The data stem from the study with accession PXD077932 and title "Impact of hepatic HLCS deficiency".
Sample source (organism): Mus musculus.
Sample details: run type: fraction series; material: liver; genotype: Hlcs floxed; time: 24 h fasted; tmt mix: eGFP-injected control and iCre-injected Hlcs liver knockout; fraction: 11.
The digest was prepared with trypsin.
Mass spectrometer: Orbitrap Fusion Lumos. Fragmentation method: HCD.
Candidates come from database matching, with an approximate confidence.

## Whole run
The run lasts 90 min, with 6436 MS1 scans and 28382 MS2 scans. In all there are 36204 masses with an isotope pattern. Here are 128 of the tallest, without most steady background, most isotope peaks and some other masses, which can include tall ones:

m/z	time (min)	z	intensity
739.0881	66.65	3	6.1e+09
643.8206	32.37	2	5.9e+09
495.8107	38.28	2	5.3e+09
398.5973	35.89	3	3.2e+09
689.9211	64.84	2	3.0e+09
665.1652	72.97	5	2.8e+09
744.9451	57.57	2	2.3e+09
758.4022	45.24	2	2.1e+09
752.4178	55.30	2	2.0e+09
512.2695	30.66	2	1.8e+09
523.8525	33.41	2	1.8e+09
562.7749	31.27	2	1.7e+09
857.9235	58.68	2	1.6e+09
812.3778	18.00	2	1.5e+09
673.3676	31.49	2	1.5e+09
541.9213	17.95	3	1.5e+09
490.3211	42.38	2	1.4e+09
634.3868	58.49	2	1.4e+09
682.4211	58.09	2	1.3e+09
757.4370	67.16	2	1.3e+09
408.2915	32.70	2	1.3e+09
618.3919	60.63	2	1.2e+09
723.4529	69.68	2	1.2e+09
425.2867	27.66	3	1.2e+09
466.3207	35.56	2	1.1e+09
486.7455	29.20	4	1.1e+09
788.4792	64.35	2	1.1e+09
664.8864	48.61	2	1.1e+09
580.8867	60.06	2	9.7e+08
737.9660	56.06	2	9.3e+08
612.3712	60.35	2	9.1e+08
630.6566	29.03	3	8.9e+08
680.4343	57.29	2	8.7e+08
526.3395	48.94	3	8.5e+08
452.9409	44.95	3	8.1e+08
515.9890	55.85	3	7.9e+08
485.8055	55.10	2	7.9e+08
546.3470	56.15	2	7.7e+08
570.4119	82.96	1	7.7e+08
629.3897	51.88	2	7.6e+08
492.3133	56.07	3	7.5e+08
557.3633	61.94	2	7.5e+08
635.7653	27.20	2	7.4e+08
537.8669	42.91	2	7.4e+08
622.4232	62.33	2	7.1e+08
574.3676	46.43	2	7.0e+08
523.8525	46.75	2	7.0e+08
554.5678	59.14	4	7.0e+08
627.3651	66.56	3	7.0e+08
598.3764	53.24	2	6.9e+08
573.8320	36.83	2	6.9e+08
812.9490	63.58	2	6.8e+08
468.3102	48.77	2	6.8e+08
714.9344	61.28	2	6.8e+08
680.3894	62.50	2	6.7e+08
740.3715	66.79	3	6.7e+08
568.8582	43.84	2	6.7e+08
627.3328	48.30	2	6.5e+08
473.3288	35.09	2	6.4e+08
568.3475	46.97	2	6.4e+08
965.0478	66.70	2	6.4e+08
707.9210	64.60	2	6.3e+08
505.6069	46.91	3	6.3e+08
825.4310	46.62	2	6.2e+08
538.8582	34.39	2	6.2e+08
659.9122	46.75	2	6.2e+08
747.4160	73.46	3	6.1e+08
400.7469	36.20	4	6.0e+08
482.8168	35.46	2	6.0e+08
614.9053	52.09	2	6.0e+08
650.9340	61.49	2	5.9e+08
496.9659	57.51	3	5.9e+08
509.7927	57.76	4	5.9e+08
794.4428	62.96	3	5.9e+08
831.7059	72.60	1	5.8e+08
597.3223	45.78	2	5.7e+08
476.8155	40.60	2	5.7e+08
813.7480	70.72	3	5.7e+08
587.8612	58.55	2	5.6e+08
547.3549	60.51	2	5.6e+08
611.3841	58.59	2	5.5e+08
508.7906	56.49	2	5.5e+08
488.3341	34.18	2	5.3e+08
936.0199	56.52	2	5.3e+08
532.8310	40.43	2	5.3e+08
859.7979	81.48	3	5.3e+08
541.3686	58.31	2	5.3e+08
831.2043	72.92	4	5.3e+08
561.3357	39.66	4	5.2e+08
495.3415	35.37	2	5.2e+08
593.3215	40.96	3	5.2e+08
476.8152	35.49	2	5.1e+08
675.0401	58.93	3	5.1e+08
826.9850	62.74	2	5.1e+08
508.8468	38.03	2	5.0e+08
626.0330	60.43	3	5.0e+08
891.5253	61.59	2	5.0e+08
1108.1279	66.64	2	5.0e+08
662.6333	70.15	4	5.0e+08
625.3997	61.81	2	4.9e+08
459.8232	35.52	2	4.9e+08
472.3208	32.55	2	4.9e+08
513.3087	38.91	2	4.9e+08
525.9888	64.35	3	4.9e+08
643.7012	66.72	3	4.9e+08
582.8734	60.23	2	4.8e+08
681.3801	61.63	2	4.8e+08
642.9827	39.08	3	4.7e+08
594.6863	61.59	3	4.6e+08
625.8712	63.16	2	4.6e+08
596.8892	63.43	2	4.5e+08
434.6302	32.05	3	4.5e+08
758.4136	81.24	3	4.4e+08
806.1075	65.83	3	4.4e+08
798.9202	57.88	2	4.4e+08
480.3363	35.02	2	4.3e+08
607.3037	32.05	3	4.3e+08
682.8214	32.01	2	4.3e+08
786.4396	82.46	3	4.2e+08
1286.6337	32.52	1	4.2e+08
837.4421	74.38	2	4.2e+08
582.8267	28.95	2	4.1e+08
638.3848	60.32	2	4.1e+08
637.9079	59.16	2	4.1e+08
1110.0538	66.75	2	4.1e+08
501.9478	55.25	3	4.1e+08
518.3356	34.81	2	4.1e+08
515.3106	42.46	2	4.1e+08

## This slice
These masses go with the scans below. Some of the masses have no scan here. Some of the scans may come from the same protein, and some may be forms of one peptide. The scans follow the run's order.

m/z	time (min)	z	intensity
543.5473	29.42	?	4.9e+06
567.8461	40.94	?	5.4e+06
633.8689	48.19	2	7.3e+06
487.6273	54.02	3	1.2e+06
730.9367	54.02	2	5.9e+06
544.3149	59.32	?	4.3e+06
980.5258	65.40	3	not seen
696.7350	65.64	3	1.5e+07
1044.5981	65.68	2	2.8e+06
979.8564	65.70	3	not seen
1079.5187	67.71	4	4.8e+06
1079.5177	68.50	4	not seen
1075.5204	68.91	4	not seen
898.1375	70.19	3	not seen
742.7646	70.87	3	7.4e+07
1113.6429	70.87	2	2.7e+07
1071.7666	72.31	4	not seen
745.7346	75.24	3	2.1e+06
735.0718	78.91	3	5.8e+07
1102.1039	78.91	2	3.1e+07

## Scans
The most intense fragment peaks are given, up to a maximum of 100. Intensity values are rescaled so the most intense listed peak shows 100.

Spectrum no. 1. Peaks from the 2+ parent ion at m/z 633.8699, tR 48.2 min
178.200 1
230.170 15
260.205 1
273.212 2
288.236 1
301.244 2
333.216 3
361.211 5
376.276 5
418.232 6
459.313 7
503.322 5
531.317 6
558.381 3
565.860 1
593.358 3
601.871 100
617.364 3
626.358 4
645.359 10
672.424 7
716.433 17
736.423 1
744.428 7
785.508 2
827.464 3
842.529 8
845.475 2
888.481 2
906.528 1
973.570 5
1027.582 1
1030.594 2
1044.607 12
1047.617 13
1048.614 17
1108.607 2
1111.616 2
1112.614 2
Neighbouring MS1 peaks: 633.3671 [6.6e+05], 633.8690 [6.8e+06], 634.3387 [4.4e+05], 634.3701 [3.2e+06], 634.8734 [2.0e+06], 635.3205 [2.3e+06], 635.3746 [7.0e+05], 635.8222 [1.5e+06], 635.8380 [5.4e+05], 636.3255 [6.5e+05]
Best match: [+229.1629]-MGINVM[+15.9949]K[+229.1629], 99%
Labelled peaks:
376.276 y1
736.423 y4
906.528 y6
361.211 b1
418.232 b2
531.317 b3
645.359 b4
744.428 b5
459.313 y2-CH4SO
558.381 y3-CH4SO
672.424 y4-CH4SO
785.508 y5-CH4SO
842.529 y6-CH4SO
827.464 b6-CH4SO
333.216 a1
503.322 a3
617.364 a4
716.433 a5
601.871 p-CH4SO^2+
230.170 whole tag

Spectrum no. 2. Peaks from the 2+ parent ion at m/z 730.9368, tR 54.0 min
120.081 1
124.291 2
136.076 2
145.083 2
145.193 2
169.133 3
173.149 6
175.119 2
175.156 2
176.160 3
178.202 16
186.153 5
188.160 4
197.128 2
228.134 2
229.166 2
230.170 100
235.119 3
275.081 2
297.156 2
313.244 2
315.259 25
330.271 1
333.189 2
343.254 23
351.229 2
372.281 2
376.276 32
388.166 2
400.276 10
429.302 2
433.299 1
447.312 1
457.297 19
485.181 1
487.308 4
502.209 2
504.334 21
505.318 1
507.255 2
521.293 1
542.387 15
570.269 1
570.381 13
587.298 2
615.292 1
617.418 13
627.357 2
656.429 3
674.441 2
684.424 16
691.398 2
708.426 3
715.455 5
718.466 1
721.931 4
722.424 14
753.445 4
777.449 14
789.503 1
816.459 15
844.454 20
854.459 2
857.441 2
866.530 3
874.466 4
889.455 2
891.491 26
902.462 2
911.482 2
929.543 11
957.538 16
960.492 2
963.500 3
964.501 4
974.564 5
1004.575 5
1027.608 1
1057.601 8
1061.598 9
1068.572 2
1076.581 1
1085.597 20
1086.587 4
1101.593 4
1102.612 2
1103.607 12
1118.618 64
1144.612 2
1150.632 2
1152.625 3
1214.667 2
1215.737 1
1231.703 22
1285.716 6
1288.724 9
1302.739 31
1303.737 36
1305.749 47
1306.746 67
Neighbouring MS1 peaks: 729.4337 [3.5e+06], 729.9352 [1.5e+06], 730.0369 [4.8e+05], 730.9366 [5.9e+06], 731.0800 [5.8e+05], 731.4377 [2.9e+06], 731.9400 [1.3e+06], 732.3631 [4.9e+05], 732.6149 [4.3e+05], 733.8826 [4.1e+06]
Best match: [+229.1629]-IGGINC[+57.0215]LQK[+229.1629], 99%
Labelled peaks:
376.276 y1
504.334 y2
617.418 y3
777.449 y4
891.491 y5
1004.575 y6
1061.598 y7
1118.618 y8
343.254 b1
400.276 b2
457.297 b3
570.381 b4
684.424 b5
844.454 b6
957.538 b7
1085.597 b8
487.308 y2-NH3
874.466 y5-NH3
1101.593 y8-NH3
1068.572 b8-NH3
315.259 a1
372.281 a2
429.302 a3
542.387 a4
656.429 a5
816.459 a6
929.543 a7
1057.601 a8
721.931 p-H2O^2+
722.424 p-NH3^2+
228.134 IN internal
275.081 NC[+57.0215] internal
388.166 INC[+57.0215] internal
230.170 whole tag

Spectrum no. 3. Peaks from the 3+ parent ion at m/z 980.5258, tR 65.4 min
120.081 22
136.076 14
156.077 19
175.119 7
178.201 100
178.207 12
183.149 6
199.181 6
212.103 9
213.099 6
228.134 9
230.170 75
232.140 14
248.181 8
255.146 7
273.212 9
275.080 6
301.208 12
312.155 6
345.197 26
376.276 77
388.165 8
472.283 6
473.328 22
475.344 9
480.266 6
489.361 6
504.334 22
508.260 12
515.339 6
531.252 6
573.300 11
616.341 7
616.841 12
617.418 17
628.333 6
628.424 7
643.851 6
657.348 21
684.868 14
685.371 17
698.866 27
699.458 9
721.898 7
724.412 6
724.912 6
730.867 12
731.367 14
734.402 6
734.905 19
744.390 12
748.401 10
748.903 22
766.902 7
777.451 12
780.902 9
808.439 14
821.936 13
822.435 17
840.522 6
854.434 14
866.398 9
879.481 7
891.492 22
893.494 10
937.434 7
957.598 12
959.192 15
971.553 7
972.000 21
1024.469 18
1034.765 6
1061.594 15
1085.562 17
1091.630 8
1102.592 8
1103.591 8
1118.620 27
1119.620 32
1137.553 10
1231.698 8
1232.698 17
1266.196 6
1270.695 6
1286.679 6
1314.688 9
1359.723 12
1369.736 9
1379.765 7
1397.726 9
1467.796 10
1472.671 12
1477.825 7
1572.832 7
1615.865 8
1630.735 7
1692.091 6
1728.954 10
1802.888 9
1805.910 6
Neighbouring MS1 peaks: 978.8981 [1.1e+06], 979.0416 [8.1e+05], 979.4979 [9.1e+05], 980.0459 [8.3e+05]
Best match: [+229.1629]-DYPRPIMPNM[+15.9949]VFIGGINC[+57.0215]LQK[+229.1629] via the M+2 peak, 99%
Labelled peaks:
376.276 y1
504.334 y2
617.418 y3
777.451 y4
891.492 y5
1061.594 y7
1118.620 y8
1231.698 y9
345.197 b1
508.260 b2
971.553 b6
1102.592 b7
657.348 b9^2+
730.867 b10^2+
744.390 b4-NH3
1085.562 b7-NH3
480.266 a2
228.134 IGG internal
388.165 INC[+57.0215] internal
120.081 imm F
136.076 imm Y
230.170 whole tag
731.367 b10^2+ iso1
1103.591 b7 iso1
1119.620 y8 iso1
1232.698 y9 iso1

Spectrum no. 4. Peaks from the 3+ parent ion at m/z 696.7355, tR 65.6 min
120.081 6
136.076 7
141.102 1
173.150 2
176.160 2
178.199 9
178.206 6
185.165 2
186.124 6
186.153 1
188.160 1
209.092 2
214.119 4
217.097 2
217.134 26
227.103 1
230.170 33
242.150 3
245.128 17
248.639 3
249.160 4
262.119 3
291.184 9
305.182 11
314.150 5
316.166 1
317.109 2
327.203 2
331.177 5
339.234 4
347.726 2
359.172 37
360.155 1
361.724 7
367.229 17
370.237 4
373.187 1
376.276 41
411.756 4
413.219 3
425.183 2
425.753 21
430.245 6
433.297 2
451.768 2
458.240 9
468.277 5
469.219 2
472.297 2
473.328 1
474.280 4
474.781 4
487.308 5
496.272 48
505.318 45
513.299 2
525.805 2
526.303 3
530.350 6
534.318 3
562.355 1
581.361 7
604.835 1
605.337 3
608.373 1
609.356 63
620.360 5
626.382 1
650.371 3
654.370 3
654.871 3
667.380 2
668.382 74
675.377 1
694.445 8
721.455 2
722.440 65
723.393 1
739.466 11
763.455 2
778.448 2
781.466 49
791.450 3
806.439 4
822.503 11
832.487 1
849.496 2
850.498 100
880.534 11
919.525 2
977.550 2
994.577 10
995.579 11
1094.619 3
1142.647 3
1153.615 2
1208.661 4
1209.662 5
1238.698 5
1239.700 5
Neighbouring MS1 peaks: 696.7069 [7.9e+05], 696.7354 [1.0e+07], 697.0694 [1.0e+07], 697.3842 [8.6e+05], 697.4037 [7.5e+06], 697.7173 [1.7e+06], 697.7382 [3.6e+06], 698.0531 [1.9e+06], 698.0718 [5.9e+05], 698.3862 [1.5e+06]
Best match: [+229.1629]-HELLQPFNVLYEK[+229.1629], 99%
Labelled peaks:
376.276 y1
505.318 y2
668.382 y3
781.466 y4
880.534 y5
994.577 y6
1238.698 y8
367.229 b1
496.272 b2
248.639 b2^2+
609.356 b3
305.182 b3^2+
722.440 b4
361.724 b4^2+
850.498 b5
425.753 b5^2+
474.280 b6^2+
1094.619 b7
1208.661 b8
604.835 b8^2+
654.370 b9^2+
487.308 y2-H2O
650.371 y3-H2O
763.455 y4-H2O
977.550 y6-NH3
832.487 b5-H2O
339.234 a1
468.277 a2
581.361 a3
694.445 a4
822.503 a5
186.124 NV-CO internal
214.119 NV internal
217.134 PF-CO internal
242.150 LQ internal
245.128 PF internal
262.119 FN internal
327.203 NVL internal
359.172 PFN internal
373.187 QPF internal
458.240 PFNV internal
120.081 imm F
136.076 imm Y
230.170 whole tag
474.781 b6^2+ iso1
654.871 b9^2+ iso1
995.579 y6 iso1
1209.662 b8 iso1
1239.700 y8 iso1

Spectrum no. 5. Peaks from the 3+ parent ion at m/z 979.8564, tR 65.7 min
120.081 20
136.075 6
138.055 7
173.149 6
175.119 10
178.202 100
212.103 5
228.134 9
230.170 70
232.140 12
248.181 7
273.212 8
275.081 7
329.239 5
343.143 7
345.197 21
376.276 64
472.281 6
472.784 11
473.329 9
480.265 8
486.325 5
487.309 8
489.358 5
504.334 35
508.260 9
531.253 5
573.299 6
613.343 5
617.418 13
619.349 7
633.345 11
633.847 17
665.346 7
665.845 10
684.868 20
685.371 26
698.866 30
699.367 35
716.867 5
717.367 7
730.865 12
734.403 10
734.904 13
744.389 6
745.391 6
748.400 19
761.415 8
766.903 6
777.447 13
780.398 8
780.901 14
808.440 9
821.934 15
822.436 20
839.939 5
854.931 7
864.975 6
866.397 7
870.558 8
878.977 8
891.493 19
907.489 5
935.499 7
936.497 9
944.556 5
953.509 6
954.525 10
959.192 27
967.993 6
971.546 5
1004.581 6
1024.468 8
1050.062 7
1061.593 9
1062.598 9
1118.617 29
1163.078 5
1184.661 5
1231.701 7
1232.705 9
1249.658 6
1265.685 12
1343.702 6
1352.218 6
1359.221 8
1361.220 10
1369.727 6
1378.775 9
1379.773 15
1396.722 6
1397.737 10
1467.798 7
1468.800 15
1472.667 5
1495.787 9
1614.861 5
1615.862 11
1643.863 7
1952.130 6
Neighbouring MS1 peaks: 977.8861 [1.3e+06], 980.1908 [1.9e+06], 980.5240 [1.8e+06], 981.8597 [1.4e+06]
Compared with scan 2, the neutral mass is about 1476.69 Da heavier. Recurring here: that scan's y1, y2, y3, y4, y5, y6, y7 and y8.
Best match: [+229.1629]-DYPRPIM[+15.9949]PNMVFIGGINC[+57.0215]LQK[+229.1629], 90% or [+229.1629]-DYPRPIMPNM[+15.9949]VFIGGINC[+57.0215]LQK[+229.1629], 5%
Labelled peaks (top candidate):
376.276 y1
504.334 y2
617.418 y3
777.447 y4
891.493 y5
1004.581 y6
1061.593 y7
1118.617 y8
1231.701 y9
1378.775 y10
345.197 b1
508.260 b2
761.415 b4
971.546 b6
665.346 b9^2+
730.865 b10^2+
780.398 b11^2+
486.325 y2-H2O
487.309 y2-NH3
744.389 b4-NH3
954.525 b6-NH3
1265.685 b9-CH4SO
1396.722 b10-CH4SO
1495.787 b11-CH4SO
480.265 a2
228.134 IGG internal
343.143 PNM internal
120.081 imm F
136.075 imm Y
230.170 whole tag
665.845 b9^2+ iso1
780.901 b11^2+ iso1
1062.598 y7 iso1
1232.705 y9 iso1

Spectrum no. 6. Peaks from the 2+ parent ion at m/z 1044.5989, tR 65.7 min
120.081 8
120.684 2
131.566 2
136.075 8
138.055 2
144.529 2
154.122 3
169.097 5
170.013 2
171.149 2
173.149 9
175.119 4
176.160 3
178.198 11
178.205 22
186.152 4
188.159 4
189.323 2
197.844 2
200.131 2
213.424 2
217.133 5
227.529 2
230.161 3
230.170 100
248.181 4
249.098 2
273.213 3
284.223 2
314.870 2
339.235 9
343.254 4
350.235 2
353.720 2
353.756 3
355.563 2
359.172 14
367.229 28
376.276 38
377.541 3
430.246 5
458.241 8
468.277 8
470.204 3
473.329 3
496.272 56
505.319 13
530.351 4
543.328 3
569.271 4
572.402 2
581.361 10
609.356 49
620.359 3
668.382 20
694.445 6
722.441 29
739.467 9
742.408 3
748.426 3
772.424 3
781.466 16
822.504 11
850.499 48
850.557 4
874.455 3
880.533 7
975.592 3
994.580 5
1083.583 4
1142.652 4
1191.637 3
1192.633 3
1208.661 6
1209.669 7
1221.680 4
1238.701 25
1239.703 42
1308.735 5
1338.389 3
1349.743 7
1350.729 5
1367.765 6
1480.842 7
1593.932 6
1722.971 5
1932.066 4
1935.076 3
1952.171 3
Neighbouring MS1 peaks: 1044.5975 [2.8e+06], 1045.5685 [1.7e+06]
The same neutral mass as scan 4, at another charge and at about the same time. The peaks in common include scan 4's b8, y1, y2, y3, y4, y5, y6 and y8.
Best match: [+229.1629]-HELLQPFNVLYEK[+229.1629], 99%
Labelled peaks:
376.276 y1
505.319 y2
668.382 y3
781.466 y4
880.533 y5
994.580 y6
1238.701 y8
367.229 b1
496.272 b2
609.356 b3
722.441 b4
850.499 b5
1208.661 b8
1221.680 y8-NH3
1349.743 y9-NH3
1191.637 b8-NH3
339.235 a1
468.277 a2
581.361 a3
694.445 a4
822.504 a5
359.172 PFN internal
458.241 PFNV internal
120.081 imm F
136.075 imm Y
230.170 whole tag
1192.633 b8-NH3 iso1
1209.669 b8 iso1

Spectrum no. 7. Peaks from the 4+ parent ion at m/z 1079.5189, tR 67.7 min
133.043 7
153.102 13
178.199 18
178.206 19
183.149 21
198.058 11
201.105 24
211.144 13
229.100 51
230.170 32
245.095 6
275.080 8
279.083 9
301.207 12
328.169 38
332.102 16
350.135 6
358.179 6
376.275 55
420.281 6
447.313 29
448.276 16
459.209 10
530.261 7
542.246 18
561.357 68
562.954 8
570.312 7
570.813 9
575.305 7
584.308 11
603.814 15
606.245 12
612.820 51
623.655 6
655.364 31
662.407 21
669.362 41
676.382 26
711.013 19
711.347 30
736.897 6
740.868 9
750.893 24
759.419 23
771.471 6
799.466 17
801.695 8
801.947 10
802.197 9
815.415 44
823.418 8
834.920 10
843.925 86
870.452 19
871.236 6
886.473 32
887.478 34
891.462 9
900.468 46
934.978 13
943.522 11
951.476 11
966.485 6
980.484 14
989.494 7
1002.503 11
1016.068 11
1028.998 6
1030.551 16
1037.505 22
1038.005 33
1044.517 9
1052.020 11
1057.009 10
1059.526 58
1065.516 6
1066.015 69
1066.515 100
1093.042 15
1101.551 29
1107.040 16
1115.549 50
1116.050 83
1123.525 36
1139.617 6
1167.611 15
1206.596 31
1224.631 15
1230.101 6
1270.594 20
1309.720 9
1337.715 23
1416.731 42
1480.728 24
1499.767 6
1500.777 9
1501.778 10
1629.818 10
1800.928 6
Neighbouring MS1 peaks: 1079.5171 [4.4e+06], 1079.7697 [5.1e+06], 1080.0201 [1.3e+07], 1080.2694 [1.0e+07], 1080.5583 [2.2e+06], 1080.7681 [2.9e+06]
Best match: [+229.1629]-AFITHSGSHGIYEGIC[+57.0215]NGVPM[+15.9949]VMMPLFGDQM[+15.9949]DNAK[+229.1629], 35% or [+229.1629]-AFITHSGSHGIYEGIC[+57.0215]NGVPMVMM[+15.9949]PLFGDQM[+15.9949]DNAK[+229.1629], 30% or [+229.1629]-AFITHSGSHGIYEGIC[+57.0215]NGVPMVM[+15.9949]MPLFGDQM[+15.9949]DNAK[+229.1629], 30%
Labelled peaks (top candidate):
376.275 y1
447.313 y2
676.382 y4
823.418 y5
951.476 y6
1123.525 y8
1270.594 y9
1480.728 y11
740.868 y11^2+
301.207 b1
448.276 b2
561.357 b3
662.407 b4
799.466 b5
943.522 b7
1030.551 b8
1167.611 b9
584.308 b9^2+
1224.631 b10
612.820 b10^2+
1337.715 b11
669.362 b11^2+
1500.777 b12
750.893 b12^2+
1629.818 b13
815.415 b13^2+
843.925 b14^2+
562.954 b14^3+
900.468 b15^2+
980.484 b16^2+
1037.505 b17^2+
1066.015 b18^2+
711.013 b18^3+
1115.549 b19^2+
759.419 y5-CH4SO
887.478 y6-CH4SO
1002.503 y7-CH4SO
1059.526 y8-CH4SO
1206.596 y9-CH4SO
1416.731 y11-CH4SO
575.305 b9-H2O^2+
603.814 b10-H2O^2+
834.920 b14-H2O^2+
891.462 b15-H2O^2+
1028.998 b17-NH3^2+
1057.009 b18-H2O^2+
1107.040 b19-NH3^2+
420.281 a2
771.471 a5
1139.617 a9
1309.720 a11
183.149 PL-CO internal
201.105 MP-CO internal
211.144 PL internal
229.100 MP internal
245.095 PM[+15.9949] internal
275.080 C[+57.0215]N internal
332.102 C[+57.0215]NG internal
350.135 YEG internal
459.209 VMMP internal
530.261 PLFGD internal
606.245 PM[+15.9949]VMM internal
133.043 imm C(cam)
230.170 whole tag
711.347 b18^3+ iso1
1038.005 b17^2+ iso1
1066.515 b18^2+ iso1
1116.050 b19^2+ iso1
1501.778 b12 iso1

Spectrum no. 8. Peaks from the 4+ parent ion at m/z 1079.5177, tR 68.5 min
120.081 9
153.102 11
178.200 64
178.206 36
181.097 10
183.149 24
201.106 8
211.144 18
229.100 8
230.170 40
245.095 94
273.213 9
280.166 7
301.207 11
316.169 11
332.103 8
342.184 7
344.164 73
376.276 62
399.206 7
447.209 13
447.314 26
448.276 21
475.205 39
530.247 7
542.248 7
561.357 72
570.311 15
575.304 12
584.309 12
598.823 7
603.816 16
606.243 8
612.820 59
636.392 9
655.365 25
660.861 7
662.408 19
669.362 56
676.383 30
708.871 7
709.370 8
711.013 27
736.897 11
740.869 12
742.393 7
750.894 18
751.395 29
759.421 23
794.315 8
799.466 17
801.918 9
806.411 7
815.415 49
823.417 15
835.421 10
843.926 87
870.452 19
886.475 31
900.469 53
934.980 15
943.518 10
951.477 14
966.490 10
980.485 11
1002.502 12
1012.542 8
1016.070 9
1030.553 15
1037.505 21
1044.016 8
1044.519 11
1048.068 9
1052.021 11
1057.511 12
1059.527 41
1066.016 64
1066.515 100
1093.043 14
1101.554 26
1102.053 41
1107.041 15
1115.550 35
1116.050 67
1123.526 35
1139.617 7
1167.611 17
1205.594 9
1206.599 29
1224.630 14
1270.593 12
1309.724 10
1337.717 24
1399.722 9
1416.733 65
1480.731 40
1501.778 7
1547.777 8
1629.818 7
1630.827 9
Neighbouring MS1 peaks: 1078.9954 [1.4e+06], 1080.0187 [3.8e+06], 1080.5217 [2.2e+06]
Best match: [+229.1629]-AFITHSGSHGIYEGIC[+57.0215]NGVPM[+15.9949]VMMPLFGDQM[+15.9949]DNAK[+229.1629], 35% or [+229.1629]-AFITHSGSHGIYEGIC[+57.0215]NGVPMVM[+15.9949]MPLFGDQM[+15.9949]DNAK[+229.1629], 35% or [+229.1629]-AFITHSGSHGIYEGIC[+57.0215]NGVPMVMM[+15.9949]PLFGDQM[+15.9949]DNAK[+229.1629], 30%
Labelled peaks (top candidate):
376.276 y1
447.314 y2
676.383 y4
823.417 y5
951.477 y6
1123.526 y8
1270.593 y9
1480.731 y11
740.869 y11^2+
301.207 b1
448.276 b2
561.357 b3
662.408 b4
799.466 b5
943.518 b7
1030.553 b8
1167.611 b9
584.309 b9^2+
1224.630 b10
612.820 b10^2+
1337.717 b11
669.362 b11^2+
750.894 b12^2+
1629.818 b13
815.415 b13^2+
843.926 b14^2+
900.469 b15^2+
980.485 b16^2+
1037.505 b17^2+
1066.016 b18^2+
711.013 b18^3+
1115.550 b19^2+
759.421 y5-CH4SO
1002.502 y7-CH4SO
1059.527 y8-CH4SO
1206.599 y9-CH4SO
1416.733 y11-CH4SO
708.871 y11-CH4SO^2+
1547.777 y12-CH4SO
1012.542 b8-H2O
575.304 b9-H2O^2+
603.816 b10-H2O^2+
806.411 b13-H2O^2+
1057.511 b18-NH3^2+
1107.041 b19-NH3^2+
273.213 a1
1139.617 a9
1309.724 a11
183.149 PL-CO internal
201.106 MP-CO internal
211.144 PL internal
229.100 MP internal
245.095 PM[+15.9949] internal
332.103 C[+57.0215]NG internal
342.184 MPL internal
344.164 VPM[+15.9949] internal
475.205 PM[+15.9949]VM internal
606.243 PM[+15.9949]VMM internal
120.081 imm F
230.170 whole tag
709.370 y11-CH4SO^2+ iso1
751.395 b12^2+ iso1
1066.515 b18^2+ iso1
1116.050 b19^2+ iso1
1630.827 b13 iso1

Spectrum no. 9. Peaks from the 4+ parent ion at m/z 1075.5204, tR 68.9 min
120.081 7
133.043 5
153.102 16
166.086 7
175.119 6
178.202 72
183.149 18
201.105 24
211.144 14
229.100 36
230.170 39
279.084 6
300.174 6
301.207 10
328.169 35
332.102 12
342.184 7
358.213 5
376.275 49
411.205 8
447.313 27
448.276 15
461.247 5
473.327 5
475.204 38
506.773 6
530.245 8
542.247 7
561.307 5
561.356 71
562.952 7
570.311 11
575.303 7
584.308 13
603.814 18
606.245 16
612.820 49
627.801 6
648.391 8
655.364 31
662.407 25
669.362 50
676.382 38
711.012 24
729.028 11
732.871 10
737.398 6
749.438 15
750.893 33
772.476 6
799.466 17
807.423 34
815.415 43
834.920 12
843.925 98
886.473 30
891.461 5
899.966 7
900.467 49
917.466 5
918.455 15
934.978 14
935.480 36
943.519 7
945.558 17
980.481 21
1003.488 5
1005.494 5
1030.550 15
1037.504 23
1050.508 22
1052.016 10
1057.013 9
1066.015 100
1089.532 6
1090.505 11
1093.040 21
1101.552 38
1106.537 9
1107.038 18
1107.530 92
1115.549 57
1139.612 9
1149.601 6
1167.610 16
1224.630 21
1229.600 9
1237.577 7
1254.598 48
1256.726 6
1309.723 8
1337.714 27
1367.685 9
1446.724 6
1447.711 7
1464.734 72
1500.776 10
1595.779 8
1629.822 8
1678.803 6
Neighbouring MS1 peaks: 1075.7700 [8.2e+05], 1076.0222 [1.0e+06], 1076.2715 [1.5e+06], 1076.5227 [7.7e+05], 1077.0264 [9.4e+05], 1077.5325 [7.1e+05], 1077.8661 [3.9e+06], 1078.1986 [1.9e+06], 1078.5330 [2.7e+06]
Best match: [+229.1629]-AFITHSGSHGIYEGIC[+57.0215]NGVPMVM[+15.9949]MPLFGDQMDNAK[+229.1629], 45% or [+229.1629]-AFITHSGSHGIYEGIC[+57.0215]NGVPM[+15.9949]VMMPLFGDQMDNAK[+229.1629], 30% or [+229.1629]-AFITHSGSHGIYEGIC[+57.0215]NGVPMVMM[+15.9949]PLFGDQMDNAK[+229.1629], 20%
Labelled peaks (top candidate):
376.275 y1
447.313 y2
676.382 y4
807.423 y5
935.480 y6
1050.508 y7
1107.530 y8
1254.598 y9
627.801 y9^2+
1367.685 y10
1464.734 y11
732.871 y11^2+
1595.779 y12
1090.505 y27^3+
301.207 b1
448.276 b2
561.356 b3
662.407 b4
799.466 b5
943.519 b7
1030.550 b8
1167.610 b9
584.308 b9^2+
1224.630 b10
612.820 b10^2+
1337.714 b11
669.362 b11^2+
1500.776 b12
750.893 b12^2+
1629.822 b13
815.415 b13^2+
843.925 b14^2+
562.952 b14^3+
900.467 b15^2+
980.481 b16^2+
1037.504 b17^2+
1066.015 b18^2+
711.012 b18^3+
1115.549 b19^2+
1229.600 b21^2+
917.466 y6-H2O
918.455 y6-NH3
1237.577 y9-NH3
1446.724 y11-H2O
1447.711 y11-NH3
1678.803 y13-CH4SO
506.773 b8-H2O^2+
1149.601 b9-H2O
575.303 b9-H2O^2+
603.814 b10-H2O^2+
834.920 b14-H2O^2+
891.461 b15-H2O^2+
1057.013 b18-H2O^2+
1106.537 b19-H2O^2+
1107.038 b19-NH3^2+
1139.612 a9
1309.723 a11
183.149 PL-CO internal
201.105 PM-CO internal
211.144 PL internal
229.100 PM internal
279.084 M[+15.9949]M internal
328.169 VPM internal
332.102 C[+57.0215]NG internal
342.184 MPL internal
358.213 PLF internal
475.204 PMVM[+15.9949] internal
606.245 PMVM[+15.9949]M internal
120.081 imm F
133.043 imm C(cam)
230.170 whole tag

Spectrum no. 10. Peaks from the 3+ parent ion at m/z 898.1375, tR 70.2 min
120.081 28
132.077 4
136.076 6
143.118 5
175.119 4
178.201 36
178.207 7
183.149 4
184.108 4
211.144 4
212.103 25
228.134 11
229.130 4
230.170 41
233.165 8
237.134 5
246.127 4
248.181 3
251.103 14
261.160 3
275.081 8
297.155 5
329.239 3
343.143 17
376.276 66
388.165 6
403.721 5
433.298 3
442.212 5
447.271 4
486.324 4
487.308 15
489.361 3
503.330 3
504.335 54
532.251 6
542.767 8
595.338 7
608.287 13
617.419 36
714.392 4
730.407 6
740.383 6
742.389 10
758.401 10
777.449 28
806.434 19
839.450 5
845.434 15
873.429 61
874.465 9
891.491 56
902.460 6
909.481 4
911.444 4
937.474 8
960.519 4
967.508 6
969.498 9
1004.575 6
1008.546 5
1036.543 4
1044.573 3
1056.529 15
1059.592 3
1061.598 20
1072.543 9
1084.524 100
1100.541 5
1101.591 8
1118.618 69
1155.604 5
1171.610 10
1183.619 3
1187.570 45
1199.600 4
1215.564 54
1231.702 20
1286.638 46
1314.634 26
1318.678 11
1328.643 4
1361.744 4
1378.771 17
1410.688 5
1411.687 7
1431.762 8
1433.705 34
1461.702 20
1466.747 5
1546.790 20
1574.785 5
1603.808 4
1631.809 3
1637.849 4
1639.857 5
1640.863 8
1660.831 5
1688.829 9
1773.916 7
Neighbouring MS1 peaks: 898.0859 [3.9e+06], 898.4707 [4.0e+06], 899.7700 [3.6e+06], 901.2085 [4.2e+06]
Relative to scan 5, the neutral mass is about 245.16 Da lighter. The peaks in common include that scan's y3, y4, y5, y6, y7, y8, y9 and y10. Shifted by that mass, divided by the ion's charge: that scan's b9^2+ to 542.767, b10^2+ to 608.287.
Best match: DYPRPIMPNMVFIGGINC[+57.0215]LQK[+229.1629], 99%
Labelled peaks:
376.276 y1
504.335 y2
617.419 y3
777.449 y4
891.491 y5
1004.575 y6
1061.598 y7
1118.618 y8
1231.702 y9
1378.771 y10
532.251 b4
742.389 b6
873.429 b7
1084.524 b9
542.767 b9^2+
1215.564 b10
608.287 b10^2+
1314.634 b11
1461.702 b12
1574.785 b13
1631.809 b14
1688.829 b15
486.324 y2-H2O
487.308 y2-NH3
874.465 y5-NH3
1044.573 y7-NH3
1101.591 y8-NH3
1361.744 y10-NH3
967.508 y15-NH3^2+
251.103 a2
714.392 a6
845.434 a7
1056.529 a9
1187.570 a10
1286.638 a11
1433.705 a12
1546.790 a13
1603.808 a14
1660.831 a15
183.149 PI-CO internal
184.108 PN-CO internal
211.144 PI internal
212.103 PN internal
228.134 IN internal
233.165 FI-CO internal
261.160 FI internal
275.081 NC[+57.0215] internal
343.143 MPN internal
388.165 INC[+57.0215] internal
442.212 PNMV internal
595.338 PRPIM internal
120.081 imm F
136.076 imm Y
230.170 whole tag

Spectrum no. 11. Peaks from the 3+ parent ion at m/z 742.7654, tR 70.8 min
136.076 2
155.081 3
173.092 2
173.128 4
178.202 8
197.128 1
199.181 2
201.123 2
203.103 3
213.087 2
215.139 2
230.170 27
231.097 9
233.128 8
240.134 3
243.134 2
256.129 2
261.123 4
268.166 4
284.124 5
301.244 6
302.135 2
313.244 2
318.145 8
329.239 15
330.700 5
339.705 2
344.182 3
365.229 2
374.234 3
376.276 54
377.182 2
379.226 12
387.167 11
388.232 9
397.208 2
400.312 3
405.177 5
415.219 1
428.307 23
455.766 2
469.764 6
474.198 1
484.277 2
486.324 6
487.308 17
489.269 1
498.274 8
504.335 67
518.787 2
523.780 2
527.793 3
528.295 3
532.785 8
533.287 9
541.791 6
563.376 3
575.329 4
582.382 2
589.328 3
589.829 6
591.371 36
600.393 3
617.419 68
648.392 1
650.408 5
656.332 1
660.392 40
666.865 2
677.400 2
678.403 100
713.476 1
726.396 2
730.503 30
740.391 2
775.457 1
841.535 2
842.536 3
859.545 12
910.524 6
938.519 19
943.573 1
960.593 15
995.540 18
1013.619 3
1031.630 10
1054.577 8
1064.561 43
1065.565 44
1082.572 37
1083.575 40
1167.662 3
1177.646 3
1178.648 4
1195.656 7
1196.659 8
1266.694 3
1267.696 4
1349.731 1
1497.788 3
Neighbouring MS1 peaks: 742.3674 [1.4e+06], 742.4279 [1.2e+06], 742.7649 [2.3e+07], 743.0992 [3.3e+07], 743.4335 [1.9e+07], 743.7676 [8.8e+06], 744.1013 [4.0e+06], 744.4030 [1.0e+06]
Best match: [+229.1629]-VVYSPYGSLATEILQK[+229.1629], 99%
Labelled peaks:
376.276 y1
504.335 y2
617.419 y3
730.503 y4
859.545 y5
960.593 y6
1031.630 y7
329.239 b1
428.307 b2
591.371 b3
678.403 b4
775.457 b5
938.519 b6
995.540 b7
1082.572 b8
1195.656 b9
1266.694 b10
486.324 y2-H2O
487.308 y2-NH3
600.393 y3-NH3
713.476 y4-NH3
841.535 y5-H2O
943.573 y6-NH3
1013.619 y7-H2O
660.392 b4-H2O
1064.561 b8-H2O
1177.646 b9-H2O
1349.731 b11-H2O
301.244 a1
400.312 a2
563.376 a3
650.408 a4
910.524 a6
1054.577 a8
1167.662 a9
155.081 AT-H2O internal
173.092 AT internal
173.128 SL-CO internal
201.123 SL internal
203.103 TE-CO internal
213.087 TE-H2O internal
215.139 EI-CO internal
231.097 TE internal
233.128 PY-CO internal
243.134 EI internal
261.123 PY internal
284.124 ATE-H2O internal
302.135 ATE internal
318.145 PYG internal
344.182 TEI internal
405.177 SPYG internal
415.219 LATE internal
484.277 EILQ internal
136.076 imm Y
230.170 whole tag
1065.565 b8-H2O iso1
1083.575 b8 iso1
1196.659 b9 iso1
1267.696 b10 iso1

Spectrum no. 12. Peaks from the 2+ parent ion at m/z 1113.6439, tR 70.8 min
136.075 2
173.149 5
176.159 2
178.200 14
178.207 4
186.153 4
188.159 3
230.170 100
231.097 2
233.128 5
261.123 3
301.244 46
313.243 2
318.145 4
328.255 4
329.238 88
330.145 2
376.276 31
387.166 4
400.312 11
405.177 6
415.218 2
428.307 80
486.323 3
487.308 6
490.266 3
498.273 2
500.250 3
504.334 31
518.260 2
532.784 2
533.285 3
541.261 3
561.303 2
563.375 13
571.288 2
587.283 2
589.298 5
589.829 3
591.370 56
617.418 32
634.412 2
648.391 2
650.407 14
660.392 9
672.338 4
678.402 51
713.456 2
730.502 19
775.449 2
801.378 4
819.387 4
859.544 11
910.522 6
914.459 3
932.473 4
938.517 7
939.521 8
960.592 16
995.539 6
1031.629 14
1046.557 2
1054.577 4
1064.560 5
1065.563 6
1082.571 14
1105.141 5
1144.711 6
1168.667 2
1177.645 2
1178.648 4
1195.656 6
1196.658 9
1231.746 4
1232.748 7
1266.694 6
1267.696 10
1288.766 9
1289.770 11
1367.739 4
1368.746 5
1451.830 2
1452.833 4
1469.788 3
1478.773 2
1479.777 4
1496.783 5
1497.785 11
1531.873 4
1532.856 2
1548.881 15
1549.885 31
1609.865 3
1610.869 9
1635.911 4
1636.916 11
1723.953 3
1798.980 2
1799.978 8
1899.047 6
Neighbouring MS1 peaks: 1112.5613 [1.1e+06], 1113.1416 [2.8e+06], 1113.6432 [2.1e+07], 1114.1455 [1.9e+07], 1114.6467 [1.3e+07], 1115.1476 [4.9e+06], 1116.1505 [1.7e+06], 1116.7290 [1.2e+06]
The same neutral mass as scan 11, in a different charge state and at about the same time. The peaks in common include that scan's b10, y1, y2, y3, y4, y5, y6 and y7.
Best match: [+229.1629]-VVYSPYGSLATEILQK[+229.1629], 99%
Labelled peaks:
376.276 y1
504.334 y2
617.418 y3
730.502 y4
859.544 y5
960.592 y6
1031.629 y7
1144.711 y8
1231.746 y9
1288.766 y10
1451.830 y11
1548.881 y12
1635.911 y13
1798.980 y14
329.238 b1
428.307 b2
591.370 b3
678.402 b4
775.449 b5
938.517 b6
995.539 b7
1082.571 b8
1195.656 b9
1266.694 b10
1367.739 b11
1496.783 b12
1609.865 b13
486.323 y2-H2O
487.308 y2-NH3
660.392 b4-H2O
1064.560 b8-H2O
1177.645 b9-H2O
1478.773 b12-H2O
301.244 a1
400.312 a2
563.375 a3
650.407 a4
910.522 a6
1054.577 a8
231.097 TE internal
233.128 PY-CO internal
261.123 PY internal
318.145 PYG internal
405.177 SPYG internal
415.218 LATE internal
518.260 PYGSL internal
589.298 PYGSLA internal
136.075 imm Y
230.170 whole tag
1065.563 b8-H2O iso1
1196.658 b9 iso1
1289.770 y10 iso1
1368.746 b11 iso1
1452.833 y11 iso1

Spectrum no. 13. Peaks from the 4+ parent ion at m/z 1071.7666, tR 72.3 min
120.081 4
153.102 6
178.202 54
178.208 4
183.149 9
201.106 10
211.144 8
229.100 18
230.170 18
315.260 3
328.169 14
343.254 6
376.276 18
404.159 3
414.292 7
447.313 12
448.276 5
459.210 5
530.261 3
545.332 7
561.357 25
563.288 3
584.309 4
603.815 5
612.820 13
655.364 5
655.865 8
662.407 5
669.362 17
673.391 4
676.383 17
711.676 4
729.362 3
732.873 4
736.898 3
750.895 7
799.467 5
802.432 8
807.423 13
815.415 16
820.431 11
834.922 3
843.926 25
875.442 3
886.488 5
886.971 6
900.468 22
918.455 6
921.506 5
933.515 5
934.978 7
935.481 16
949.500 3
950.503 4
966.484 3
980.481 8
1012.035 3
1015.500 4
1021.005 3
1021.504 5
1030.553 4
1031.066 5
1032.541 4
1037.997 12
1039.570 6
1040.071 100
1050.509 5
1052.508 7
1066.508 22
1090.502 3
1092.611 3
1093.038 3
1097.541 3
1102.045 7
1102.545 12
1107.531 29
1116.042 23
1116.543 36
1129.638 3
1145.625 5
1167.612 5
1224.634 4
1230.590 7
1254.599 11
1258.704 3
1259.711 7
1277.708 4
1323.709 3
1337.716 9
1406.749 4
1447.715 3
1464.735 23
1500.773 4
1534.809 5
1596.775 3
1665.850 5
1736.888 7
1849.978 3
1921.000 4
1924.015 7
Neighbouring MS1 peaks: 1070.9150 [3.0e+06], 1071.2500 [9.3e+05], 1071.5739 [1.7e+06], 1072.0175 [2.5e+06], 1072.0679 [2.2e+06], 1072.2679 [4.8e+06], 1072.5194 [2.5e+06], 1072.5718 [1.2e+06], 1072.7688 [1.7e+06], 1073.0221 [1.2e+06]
Best match: [+229.1629]-AFITHSGSHGIYEGIC[+57.0215]N[+0.9840]GVPMVMMPLFGDQMDNAK[+229.1629], 99%
Labelled peaks:
376.276 y1
447.313 y2
676.383 y4
807.423 y5
935.481 y6
1050.509 y7
1107.531 y8
1254.599 y9
1464.735 y11
732.873 y11^2+
448.276 b2
561.357 b3
662.407 b4
799.467 b5
1030.553 b8
1167.612 b9
584.309 b9^2+
1224.634 b10
612.820 b10^2+
1337.716 b11
669.362 b11^2+
1500.773 b12
750.895 b12^2+
815.415 b13^2+
843.926 b14^2+
900.468 b15^2+
980.481 b16^2+
1037.997 b17^2+
1066.508 b18^2+
1116.042 b19^2+
918.455 y6-NH3
1090.502 y8-NH3
1447.715 y11-NH3
603.815 b10-H2O^2+
834.922 b14-H2O^2+
183.149 PL-CO internal
201.106 PM-CO internal
211.144 PL internal
229.100 PM internal
328.169 VPM internal
459.210 PMVM internal
530.261 PLFGD internal
120.081 imm F
230.170 whole tag
1116.543 b19^2+ iso1

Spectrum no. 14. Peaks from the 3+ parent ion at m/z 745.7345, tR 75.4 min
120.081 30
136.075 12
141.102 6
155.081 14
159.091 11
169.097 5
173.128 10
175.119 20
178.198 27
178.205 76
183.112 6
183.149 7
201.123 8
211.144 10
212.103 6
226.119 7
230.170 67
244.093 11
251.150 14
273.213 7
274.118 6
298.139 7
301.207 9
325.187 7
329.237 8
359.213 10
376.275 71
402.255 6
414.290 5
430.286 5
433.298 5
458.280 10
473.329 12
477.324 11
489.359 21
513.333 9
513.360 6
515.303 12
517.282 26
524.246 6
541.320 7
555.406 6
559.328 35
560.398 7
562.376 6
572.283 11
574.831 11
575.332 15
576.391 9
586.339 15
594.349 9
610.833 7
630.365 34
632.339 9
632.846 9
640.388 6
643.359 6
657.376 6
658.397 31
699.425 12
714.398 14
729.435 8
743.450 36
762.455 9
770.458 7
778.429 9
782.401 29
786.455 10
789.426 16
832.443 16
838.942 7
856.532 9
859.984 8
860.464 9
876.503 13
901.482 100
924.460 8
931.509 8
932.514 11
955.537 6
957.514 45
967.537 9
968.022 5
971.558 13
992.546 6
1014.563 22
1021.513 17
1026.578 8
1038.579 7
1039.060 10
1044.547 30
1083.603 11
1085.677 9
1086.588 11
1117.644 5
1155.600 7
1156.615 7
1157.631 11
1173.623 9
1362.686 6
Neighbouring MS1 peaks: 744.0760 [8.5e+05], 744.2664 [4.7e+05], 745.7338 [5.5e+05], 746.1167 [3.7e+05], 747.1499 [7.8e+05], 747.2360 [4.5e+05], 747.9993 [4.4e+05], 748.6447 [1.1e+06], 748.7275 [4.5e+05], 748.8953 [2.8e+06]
Best match: [+229.1629]-EVTVQDLLSPASIW[+31.9898]LM[+15.9949]R, 80%
Labelled peaks:
175.119 y1
924.460 y7
1021.513 y8
838.942 y14^2+
359.213 b1
458.280 b2
559.328 b3
658.397 b4
786.455 b5
901.482 b6
1014.563 b7
789.426 y6-CH4SO
860.464 y7-CH4SO
957.514 y8-CH4SO
1044.547 y9-CH4SO
1157.631 y10-CH4SO
541.320 b3-H2O
640.388 b4-H2O
430.286 a2
159.091 imm W
230.170 whole tag

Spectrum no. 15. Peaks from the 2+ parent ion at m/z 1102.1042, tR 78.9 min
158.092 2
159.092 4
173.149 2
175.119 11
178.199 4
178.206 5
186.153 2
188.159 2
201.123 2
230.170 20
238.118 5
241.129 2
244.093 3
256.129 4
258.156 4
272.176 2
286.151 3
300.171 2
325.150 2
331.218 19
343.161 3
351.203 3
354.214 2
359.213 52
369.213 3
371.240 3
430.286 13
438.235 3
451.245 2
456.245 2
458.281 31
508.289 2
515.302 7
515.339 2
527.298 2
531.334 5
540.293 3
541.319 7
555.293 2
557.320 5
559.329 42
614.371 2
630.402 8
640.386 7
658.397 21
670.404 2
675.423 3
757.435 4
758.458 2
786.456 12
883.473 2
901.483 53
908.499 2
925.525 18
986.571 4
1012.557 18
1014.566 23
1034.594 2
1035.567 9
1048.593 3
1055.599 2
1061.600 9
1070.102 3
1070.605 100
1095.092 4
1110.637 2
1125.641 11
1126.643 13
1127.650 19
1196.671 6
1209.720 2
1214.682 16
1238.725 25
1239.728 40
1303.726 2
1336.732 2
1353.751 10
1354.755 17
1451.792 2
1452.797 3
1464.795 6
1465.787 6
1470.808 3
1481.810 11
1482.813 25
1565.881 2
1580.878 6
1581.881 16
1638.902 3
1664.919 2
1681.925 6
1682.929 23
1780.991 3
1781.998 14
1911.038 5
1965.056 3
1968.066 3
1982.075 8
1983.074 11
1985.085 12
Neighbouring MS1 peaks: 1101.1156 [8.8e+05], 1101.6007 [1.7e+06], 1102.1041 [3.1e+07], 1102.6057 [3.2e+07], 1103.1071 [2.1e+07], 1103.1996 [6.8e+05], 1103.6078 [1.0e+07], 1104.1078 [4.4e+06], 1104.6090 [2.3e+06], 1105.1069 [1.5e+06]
Best match: [+229.1629]-EVTVQDLLSPASIWLM[+15.9949]R, 99%
Labelled peaks:
175.119 y1
359.213 b1
458.281 b2
559.329 b3
658.397 b4
786.456 b5
901.483 b6
1014.566 b7
1127.650 b8
1214.682 b9
158.092 y1-NH3
258.156 y2-CH4SO
371.240 y3-CH4SO
557.320 y4-CH4SO
670.404 y5-CH4SO
757.435 y6-CH4SO
925.525 y8-CH4SO
1012.557 y9-CH4SO
1125.641 y10-CH4SO
1238.725 y11-CH4SO
1353.751 y12-CH4SO
1481.810 y13-CH4SO
1580.878 y14-CH4SO
1681.925 y15-CH4SO
1780.991 y16-CH4SO
541.319 b3-H2O
640.386 b4-H2O
883.473 b6-H2O
1196.671 b9-H2O
1451.792 b12-H2O
331.218 a1
430.286 a2
531.334 a3
630.402 a4
758.458 a5
986.571 a7
1070.102 p-CH4SO^2+
238.118 SPA-H2O internal
256.129 SPA internal
343.161 VQD internal
369.213 LSPA internal
456.245 VQDL internal
555.293 PASIW internal
159.092 imm W
230.170 whole tag
1126.643 y10-CH4SO iso1
1452.797 b12-H2O iso1

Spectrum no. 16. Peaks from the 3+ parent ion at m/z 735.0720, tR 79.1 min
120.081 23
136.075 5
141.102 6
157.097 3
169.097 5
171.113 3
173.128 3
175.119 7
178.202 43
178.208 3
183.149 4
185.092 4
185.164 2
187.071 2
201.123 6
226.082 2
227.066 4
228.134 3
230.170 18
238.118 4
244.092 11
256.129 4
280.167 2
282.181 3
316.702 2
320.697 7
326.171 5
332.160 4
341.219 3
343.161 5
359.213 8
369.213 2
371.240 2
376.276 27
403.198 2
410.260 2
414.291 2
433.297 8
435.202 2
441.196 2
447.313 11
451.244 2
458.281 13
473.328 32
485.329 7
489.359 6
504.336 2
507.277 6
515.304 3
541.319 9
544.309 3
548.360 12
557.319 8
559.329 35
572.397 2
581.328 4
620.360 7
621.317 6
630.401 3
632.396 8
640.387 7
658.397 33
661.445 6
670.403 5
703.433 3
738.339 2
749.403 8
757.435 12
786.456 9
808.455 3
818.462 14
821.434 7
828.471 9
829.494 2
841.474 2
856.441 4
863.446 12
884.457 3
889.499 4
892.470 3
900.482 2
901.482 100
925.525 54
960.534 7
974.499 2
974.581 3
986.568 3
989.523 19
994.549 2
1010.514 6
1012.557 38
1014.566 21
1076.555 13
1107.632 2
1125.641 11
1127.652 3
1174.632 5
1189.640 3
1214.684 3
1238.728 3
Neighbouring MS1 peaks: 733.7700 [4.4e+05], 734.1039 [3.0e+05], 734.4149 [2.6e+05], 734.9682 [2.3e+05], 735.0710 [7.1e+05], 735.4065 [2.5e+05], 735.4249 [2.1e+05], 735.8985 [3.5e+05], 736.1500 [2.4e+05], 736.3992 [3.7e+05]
Same neutral mass as scan 15, at another charge and at about the same time. Shared peaks include scan 15's b3, b4, b5, b6, b7, b8, b9 and y1.
Best match: [+229.1629]-EVTVQDLLSPASIWLM[+15.9949]R, 99%
Labelled peaks:
175.119 y1
621.317 y4
821.434 y6
892.470 y7
989.523 y8
1076.555 y9
1189.640 y10
359.213 b1
458.281 b2
559.329 b3
658.397 b4
786.456 b5
901.482 b6
1014.566 b7
1127.652 b8
1214.684 b9
371.240 y3-CH4SO
557.319 y4-CH4SO
670.403 y5-CH4SO
757.435 y6-CH4SO
828.471 y7-CH4SO
925.525 y8-CH4SO
1012.557 y9-CH4SO
1125.641 y10-CH4SO
1238.728 y11-CH4SO
541.319 b3-H2O
640.387 b4-H2O
884.457 b6-NH3
630.401 a4
986.568 a7
238.118 SPA-H2O internal
256.129 SPA internal
343.161 VQD internal
369.213 LSPA internal
230.170 whole tag

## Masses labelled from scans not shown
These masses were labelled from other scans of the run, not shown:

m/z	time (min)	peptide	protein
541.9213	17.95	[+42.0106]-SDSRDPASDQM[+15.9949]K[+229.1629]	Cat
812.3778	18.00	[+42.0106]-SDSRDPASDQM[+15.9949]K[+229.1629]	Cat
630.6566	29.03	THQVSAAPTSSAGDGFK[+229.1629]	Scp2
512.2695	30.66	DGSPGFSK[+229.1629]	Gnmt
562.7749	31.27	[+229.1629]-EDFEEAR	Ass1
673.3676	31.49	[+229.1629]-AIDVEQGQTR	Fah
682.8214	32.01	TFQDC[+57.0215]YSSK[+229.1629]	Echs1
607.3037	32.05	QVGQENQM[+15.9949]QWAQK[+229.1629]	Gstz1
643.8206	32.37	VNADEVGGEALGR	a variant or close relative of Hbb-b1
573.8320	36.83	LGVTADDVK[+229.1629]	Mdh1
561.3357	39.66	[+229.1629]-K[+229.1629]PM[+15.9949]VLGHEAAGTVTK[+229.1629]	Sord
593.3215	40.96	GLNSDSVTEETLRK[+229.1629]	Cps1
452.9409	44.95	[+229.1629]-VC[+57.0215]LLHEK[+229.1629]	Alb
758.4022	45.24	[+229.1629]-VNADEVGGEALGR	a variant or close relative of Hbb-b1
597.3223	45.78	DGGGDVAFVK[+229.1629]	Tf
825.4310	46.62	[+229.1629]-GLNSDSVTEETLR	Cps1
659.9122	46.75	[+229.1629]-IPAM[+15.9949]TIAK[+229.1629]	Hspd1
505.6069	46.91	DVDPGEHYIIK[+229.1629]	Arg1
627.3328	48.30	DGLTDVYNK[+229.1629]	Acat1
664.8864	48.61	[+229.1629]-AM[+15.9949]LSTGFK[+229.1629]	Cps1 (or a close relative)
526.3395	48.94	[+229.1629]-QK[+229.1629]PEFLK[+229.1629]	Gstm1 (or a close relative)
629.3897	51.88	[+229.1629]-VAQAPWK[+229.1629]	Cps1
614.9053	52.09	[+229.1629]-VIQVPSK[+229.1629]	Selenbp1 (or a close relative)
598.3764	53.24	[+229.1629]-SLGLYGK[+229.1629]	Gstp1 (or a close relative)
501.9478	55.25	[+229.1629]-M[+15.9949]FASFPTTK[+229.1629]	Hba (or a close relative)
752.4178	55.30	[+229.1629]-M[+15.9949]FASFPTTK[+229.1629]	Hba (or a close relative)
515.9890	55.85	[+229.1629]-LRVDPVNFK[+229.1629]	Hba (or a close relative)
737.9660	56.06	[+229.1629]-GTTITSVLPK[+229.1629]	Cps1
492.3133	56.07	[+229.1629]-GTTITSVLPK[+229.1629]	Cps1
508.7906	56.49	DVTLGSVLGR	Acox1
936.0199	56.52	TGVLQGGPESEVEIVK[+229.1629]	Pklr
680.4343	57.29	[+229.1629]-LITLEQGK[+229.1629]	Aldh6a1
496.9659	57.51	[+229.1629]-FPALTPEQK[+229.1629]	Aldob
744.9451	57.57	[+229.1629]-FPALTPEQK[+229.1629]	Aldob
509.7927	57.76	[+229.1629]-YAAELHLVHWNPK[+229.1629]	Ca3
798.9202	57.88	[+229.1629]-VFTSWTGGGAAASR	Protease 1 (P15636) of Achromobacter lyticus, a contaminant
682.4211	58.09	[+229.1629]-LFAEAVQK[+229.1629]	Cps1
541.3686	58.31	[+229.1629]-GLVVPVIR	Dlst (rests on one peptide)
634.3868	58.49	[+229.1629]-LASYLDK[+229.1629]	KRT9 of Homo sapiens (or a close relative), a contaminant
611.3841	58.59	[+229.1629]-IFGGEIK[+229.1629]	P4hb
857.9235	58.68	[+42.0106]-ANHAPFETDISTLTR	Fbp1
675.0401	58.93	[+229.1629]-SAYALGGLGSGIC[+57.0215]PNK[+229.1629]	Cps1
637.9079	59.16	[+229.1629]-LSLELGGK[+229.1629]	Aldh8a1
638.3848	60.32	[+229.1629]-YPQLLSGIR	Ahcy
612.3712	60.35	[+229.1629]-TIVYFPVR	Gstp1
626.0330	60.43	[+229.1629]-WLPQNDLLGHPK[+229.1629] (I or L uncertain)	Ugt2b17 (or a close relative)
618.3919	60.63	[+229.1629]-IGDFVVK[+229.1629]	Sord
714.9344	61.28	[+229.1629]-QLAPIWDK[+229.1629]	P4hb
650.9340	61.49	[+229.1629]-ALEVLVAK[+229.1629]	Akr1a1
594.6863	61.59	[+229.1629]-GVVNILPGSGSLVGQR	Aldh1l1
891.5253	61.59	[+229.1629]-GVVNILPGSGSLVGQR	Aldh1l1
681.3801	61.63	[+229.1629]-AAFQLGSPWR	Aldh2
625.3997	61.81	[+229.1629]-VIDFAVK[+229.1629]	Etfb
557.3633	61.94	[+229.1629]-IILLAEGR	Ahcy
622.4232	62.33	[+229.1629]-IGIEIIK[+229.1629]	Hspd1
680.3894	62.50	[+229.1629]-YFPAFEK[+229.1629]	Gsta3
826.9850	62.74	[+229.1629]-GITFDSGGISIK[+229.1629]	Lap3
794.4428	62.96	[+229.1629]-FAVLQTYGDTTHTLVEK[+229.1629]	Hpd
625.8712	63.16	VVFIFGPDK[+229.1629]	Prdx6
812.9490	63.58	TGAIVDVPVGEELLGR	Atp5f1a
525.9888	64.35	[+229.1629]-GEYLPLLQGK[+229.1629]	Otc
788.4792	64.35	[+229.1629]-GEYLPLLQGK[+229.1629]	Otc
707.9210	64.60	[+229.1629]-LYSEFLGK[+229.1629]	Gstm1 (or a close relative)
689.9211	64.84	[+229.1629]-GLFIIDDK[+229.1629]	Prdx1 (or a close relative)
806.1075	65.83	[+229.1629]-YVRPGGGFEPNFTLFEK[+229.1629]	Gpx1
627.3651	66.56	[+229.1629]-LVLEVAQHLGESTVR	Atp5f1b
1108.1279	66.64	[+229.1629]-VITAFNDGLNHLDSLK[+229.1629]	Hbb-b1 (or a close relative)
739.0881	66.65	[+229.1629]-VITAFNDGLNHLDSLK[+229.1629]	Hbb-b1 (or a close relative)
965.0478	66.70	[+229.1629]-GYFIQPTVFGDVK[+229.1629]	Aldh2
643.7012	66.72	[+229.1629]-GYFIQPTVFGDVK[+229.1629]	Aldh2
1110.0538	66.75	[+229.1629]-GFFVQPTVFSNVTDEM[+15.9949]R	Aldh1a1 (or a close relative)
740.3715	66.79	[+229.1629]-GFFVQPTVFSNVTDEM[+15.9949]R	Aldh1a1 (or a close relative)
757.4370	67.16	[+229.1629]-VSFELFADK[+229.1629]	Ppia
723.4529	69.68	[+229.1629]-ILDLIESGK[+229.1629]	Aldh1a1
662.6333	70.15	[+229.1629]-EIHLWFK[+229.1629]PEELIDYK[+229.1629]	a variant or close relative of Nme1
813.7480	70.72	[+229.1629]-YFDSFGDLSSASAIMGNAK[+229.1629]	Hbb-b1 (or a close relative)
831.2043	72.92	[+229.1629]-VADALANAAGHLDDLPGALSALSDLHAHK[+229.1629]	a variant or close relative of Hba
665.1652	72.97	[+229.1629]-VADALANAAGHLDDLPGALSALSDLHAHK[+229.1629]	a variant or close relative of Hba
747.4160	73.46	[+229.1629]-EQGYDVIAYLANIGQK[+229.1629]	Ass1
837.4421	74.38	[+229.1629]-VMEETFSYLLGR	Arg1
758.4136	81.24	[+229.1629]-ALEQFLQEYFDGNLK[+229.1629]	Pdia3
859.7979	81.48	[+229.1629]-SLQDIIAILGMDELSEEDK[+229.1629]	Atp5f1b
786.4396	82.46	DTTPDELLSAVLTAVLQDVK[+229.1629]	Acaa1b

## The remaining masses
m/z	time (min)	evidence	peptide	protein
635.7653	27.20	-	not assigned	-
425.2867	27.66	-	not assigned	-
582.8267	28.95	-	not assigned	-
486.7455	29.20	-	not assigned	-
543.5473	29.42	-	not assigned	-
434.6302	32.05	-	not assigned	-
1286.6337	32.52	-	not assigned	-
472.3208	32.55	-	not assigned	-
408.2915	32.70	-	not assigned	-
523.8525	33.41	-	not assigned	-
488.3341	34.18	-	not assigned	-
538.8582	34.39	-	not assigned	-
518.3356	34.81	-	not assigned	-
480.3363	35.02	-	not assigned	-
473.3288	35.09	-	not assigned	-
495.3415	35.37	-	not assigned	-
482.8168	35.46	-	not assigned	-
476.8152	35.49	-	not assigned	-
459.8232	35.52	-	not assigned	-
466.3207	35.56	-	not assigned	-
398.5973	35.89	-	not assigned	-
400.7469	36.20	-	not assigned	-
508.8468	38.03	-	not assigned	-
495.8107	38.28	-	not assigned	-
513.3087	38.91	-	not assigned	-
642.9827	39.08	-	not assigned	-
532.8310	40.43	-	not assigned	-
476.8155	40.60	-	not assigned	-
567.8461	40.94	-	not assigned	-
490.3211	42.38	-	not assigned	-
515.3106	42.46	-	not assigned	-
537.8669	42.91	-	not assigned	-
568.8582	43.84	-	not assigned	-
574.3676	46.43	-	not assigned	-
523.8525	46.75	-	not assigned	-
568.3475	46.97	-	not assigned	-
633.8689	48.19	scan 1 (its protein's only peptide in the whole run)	[+229.1629]-MGINVM[+15.9949]K[+229.1629]	Fabp2 (rests on one peptide)
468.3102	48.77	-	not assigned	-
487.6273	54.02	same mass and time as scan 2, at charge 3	[+229.1629]-IGGINC[+57.0215]LQK[+229.1629]	Ugt1a1 (or a close relative)
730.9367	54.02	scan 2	[+229.1629]-IGGINC[+57.0215]LQK[+229.1629]	Ugt1a1 (or a close relative)
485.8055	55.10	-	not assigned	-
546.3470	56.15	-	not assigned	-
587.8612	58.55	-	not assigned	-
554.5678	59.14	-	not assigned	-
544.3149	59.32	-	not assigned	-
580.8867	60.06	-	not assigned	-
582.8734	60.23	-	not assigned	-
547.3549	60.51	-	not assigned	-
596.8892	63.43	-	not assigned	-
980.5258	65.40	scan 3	[+229.1629]-DYPRPIMPNM[+15.9949]VFIGGINC[+57.0215]LQK[+229.1629] via the M+2 peak	Ugt1a1
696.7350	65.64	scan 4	[+229.1629]-HELLQPFNVLYEK[+229.1629]	Pa2g4
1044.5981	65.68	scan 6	[+229.1629]-HELLQPFNVLYEK[+229.1629]	Pa2g4
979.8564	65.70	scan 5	[+229.1629]-DYPRPIM[+15.9949]PNMVFIGGINC[+57.0215]LQK[+229.1629] (site uncertain)	Ugt1a1
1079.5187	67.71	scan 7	[+229.1629]-AFITHSGSHGIYEGIC[+57.0215]NGVPM[+15.9949]VMMPLFGDQM[+15.9949]DNAK[+229.1629] (site uncertain)	Ugt1a1 (or a close relative)
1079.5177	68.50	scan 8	[+229.1629]-AFITHSGSHGIYEGIC[+57.0215]NGVPM[+15.9949]VMMPLFGDQM[+15.9949]DNAK[+229.1629] (site uncertain)	Ugt1a1 (or a close relative)
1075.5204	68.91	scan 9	[+229.1629]-AFITHSGSHGIYEGIC[+57.0215]NGVPMVM[+15.9949]MPLFGDQMDNAK[+229.1629] (site uncertain)	Ugt1a1 (or a close relative)
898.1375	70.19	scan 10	DYPRPIMPNMVFIGGINC[+57.0215]LQK[+229.1629]	Ugt1a1
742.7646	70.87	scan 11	[+229.1629]-VVYSPYGSLATEILQK[+229.1629]	Ugt1a1
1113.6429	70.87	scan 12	[+229.1629]-VVYSPYGSLATEILQK[+229.1629]	Ugt1a1
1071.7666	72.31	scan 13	[+229.1629]-AFITHSGSHGIYEGIC[+57.0215]N[+0.9840]GVPMVMMPLFGDQMDNAK[+229.1629]	Ugt1a1 (or a close relative)
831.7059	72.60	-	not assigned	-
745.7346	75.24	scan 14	[+229.1629]-EVTVQDLLSPASIW[+31.9898]LM[+15.9949]R (uncertain)	Ugt1a1, if the peptide is right
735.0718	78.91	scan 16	[+229.1629]-EVTVQDLLSPASIWLM[+15.9949]R	Ugt1a1
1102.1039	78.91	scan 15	[+229.1629]-EVTVQDLLSPASIWLM[+15.9949]R	Ugt1a1
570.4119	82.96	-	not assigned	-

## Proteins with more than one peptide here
- Scans 2, 3, 5, 7, 8, 9, 10, 11, 12, 13, 15 and 16: 5 peptides of UDP-glucuronosyltransferase 1A1 (Ugt1a1, Q63886). These scans cover residues 227-259, 265-285 and 370-404 of its 535 residues. 2 of the peptides could also come from a close relative. Scan 14 may belong here too.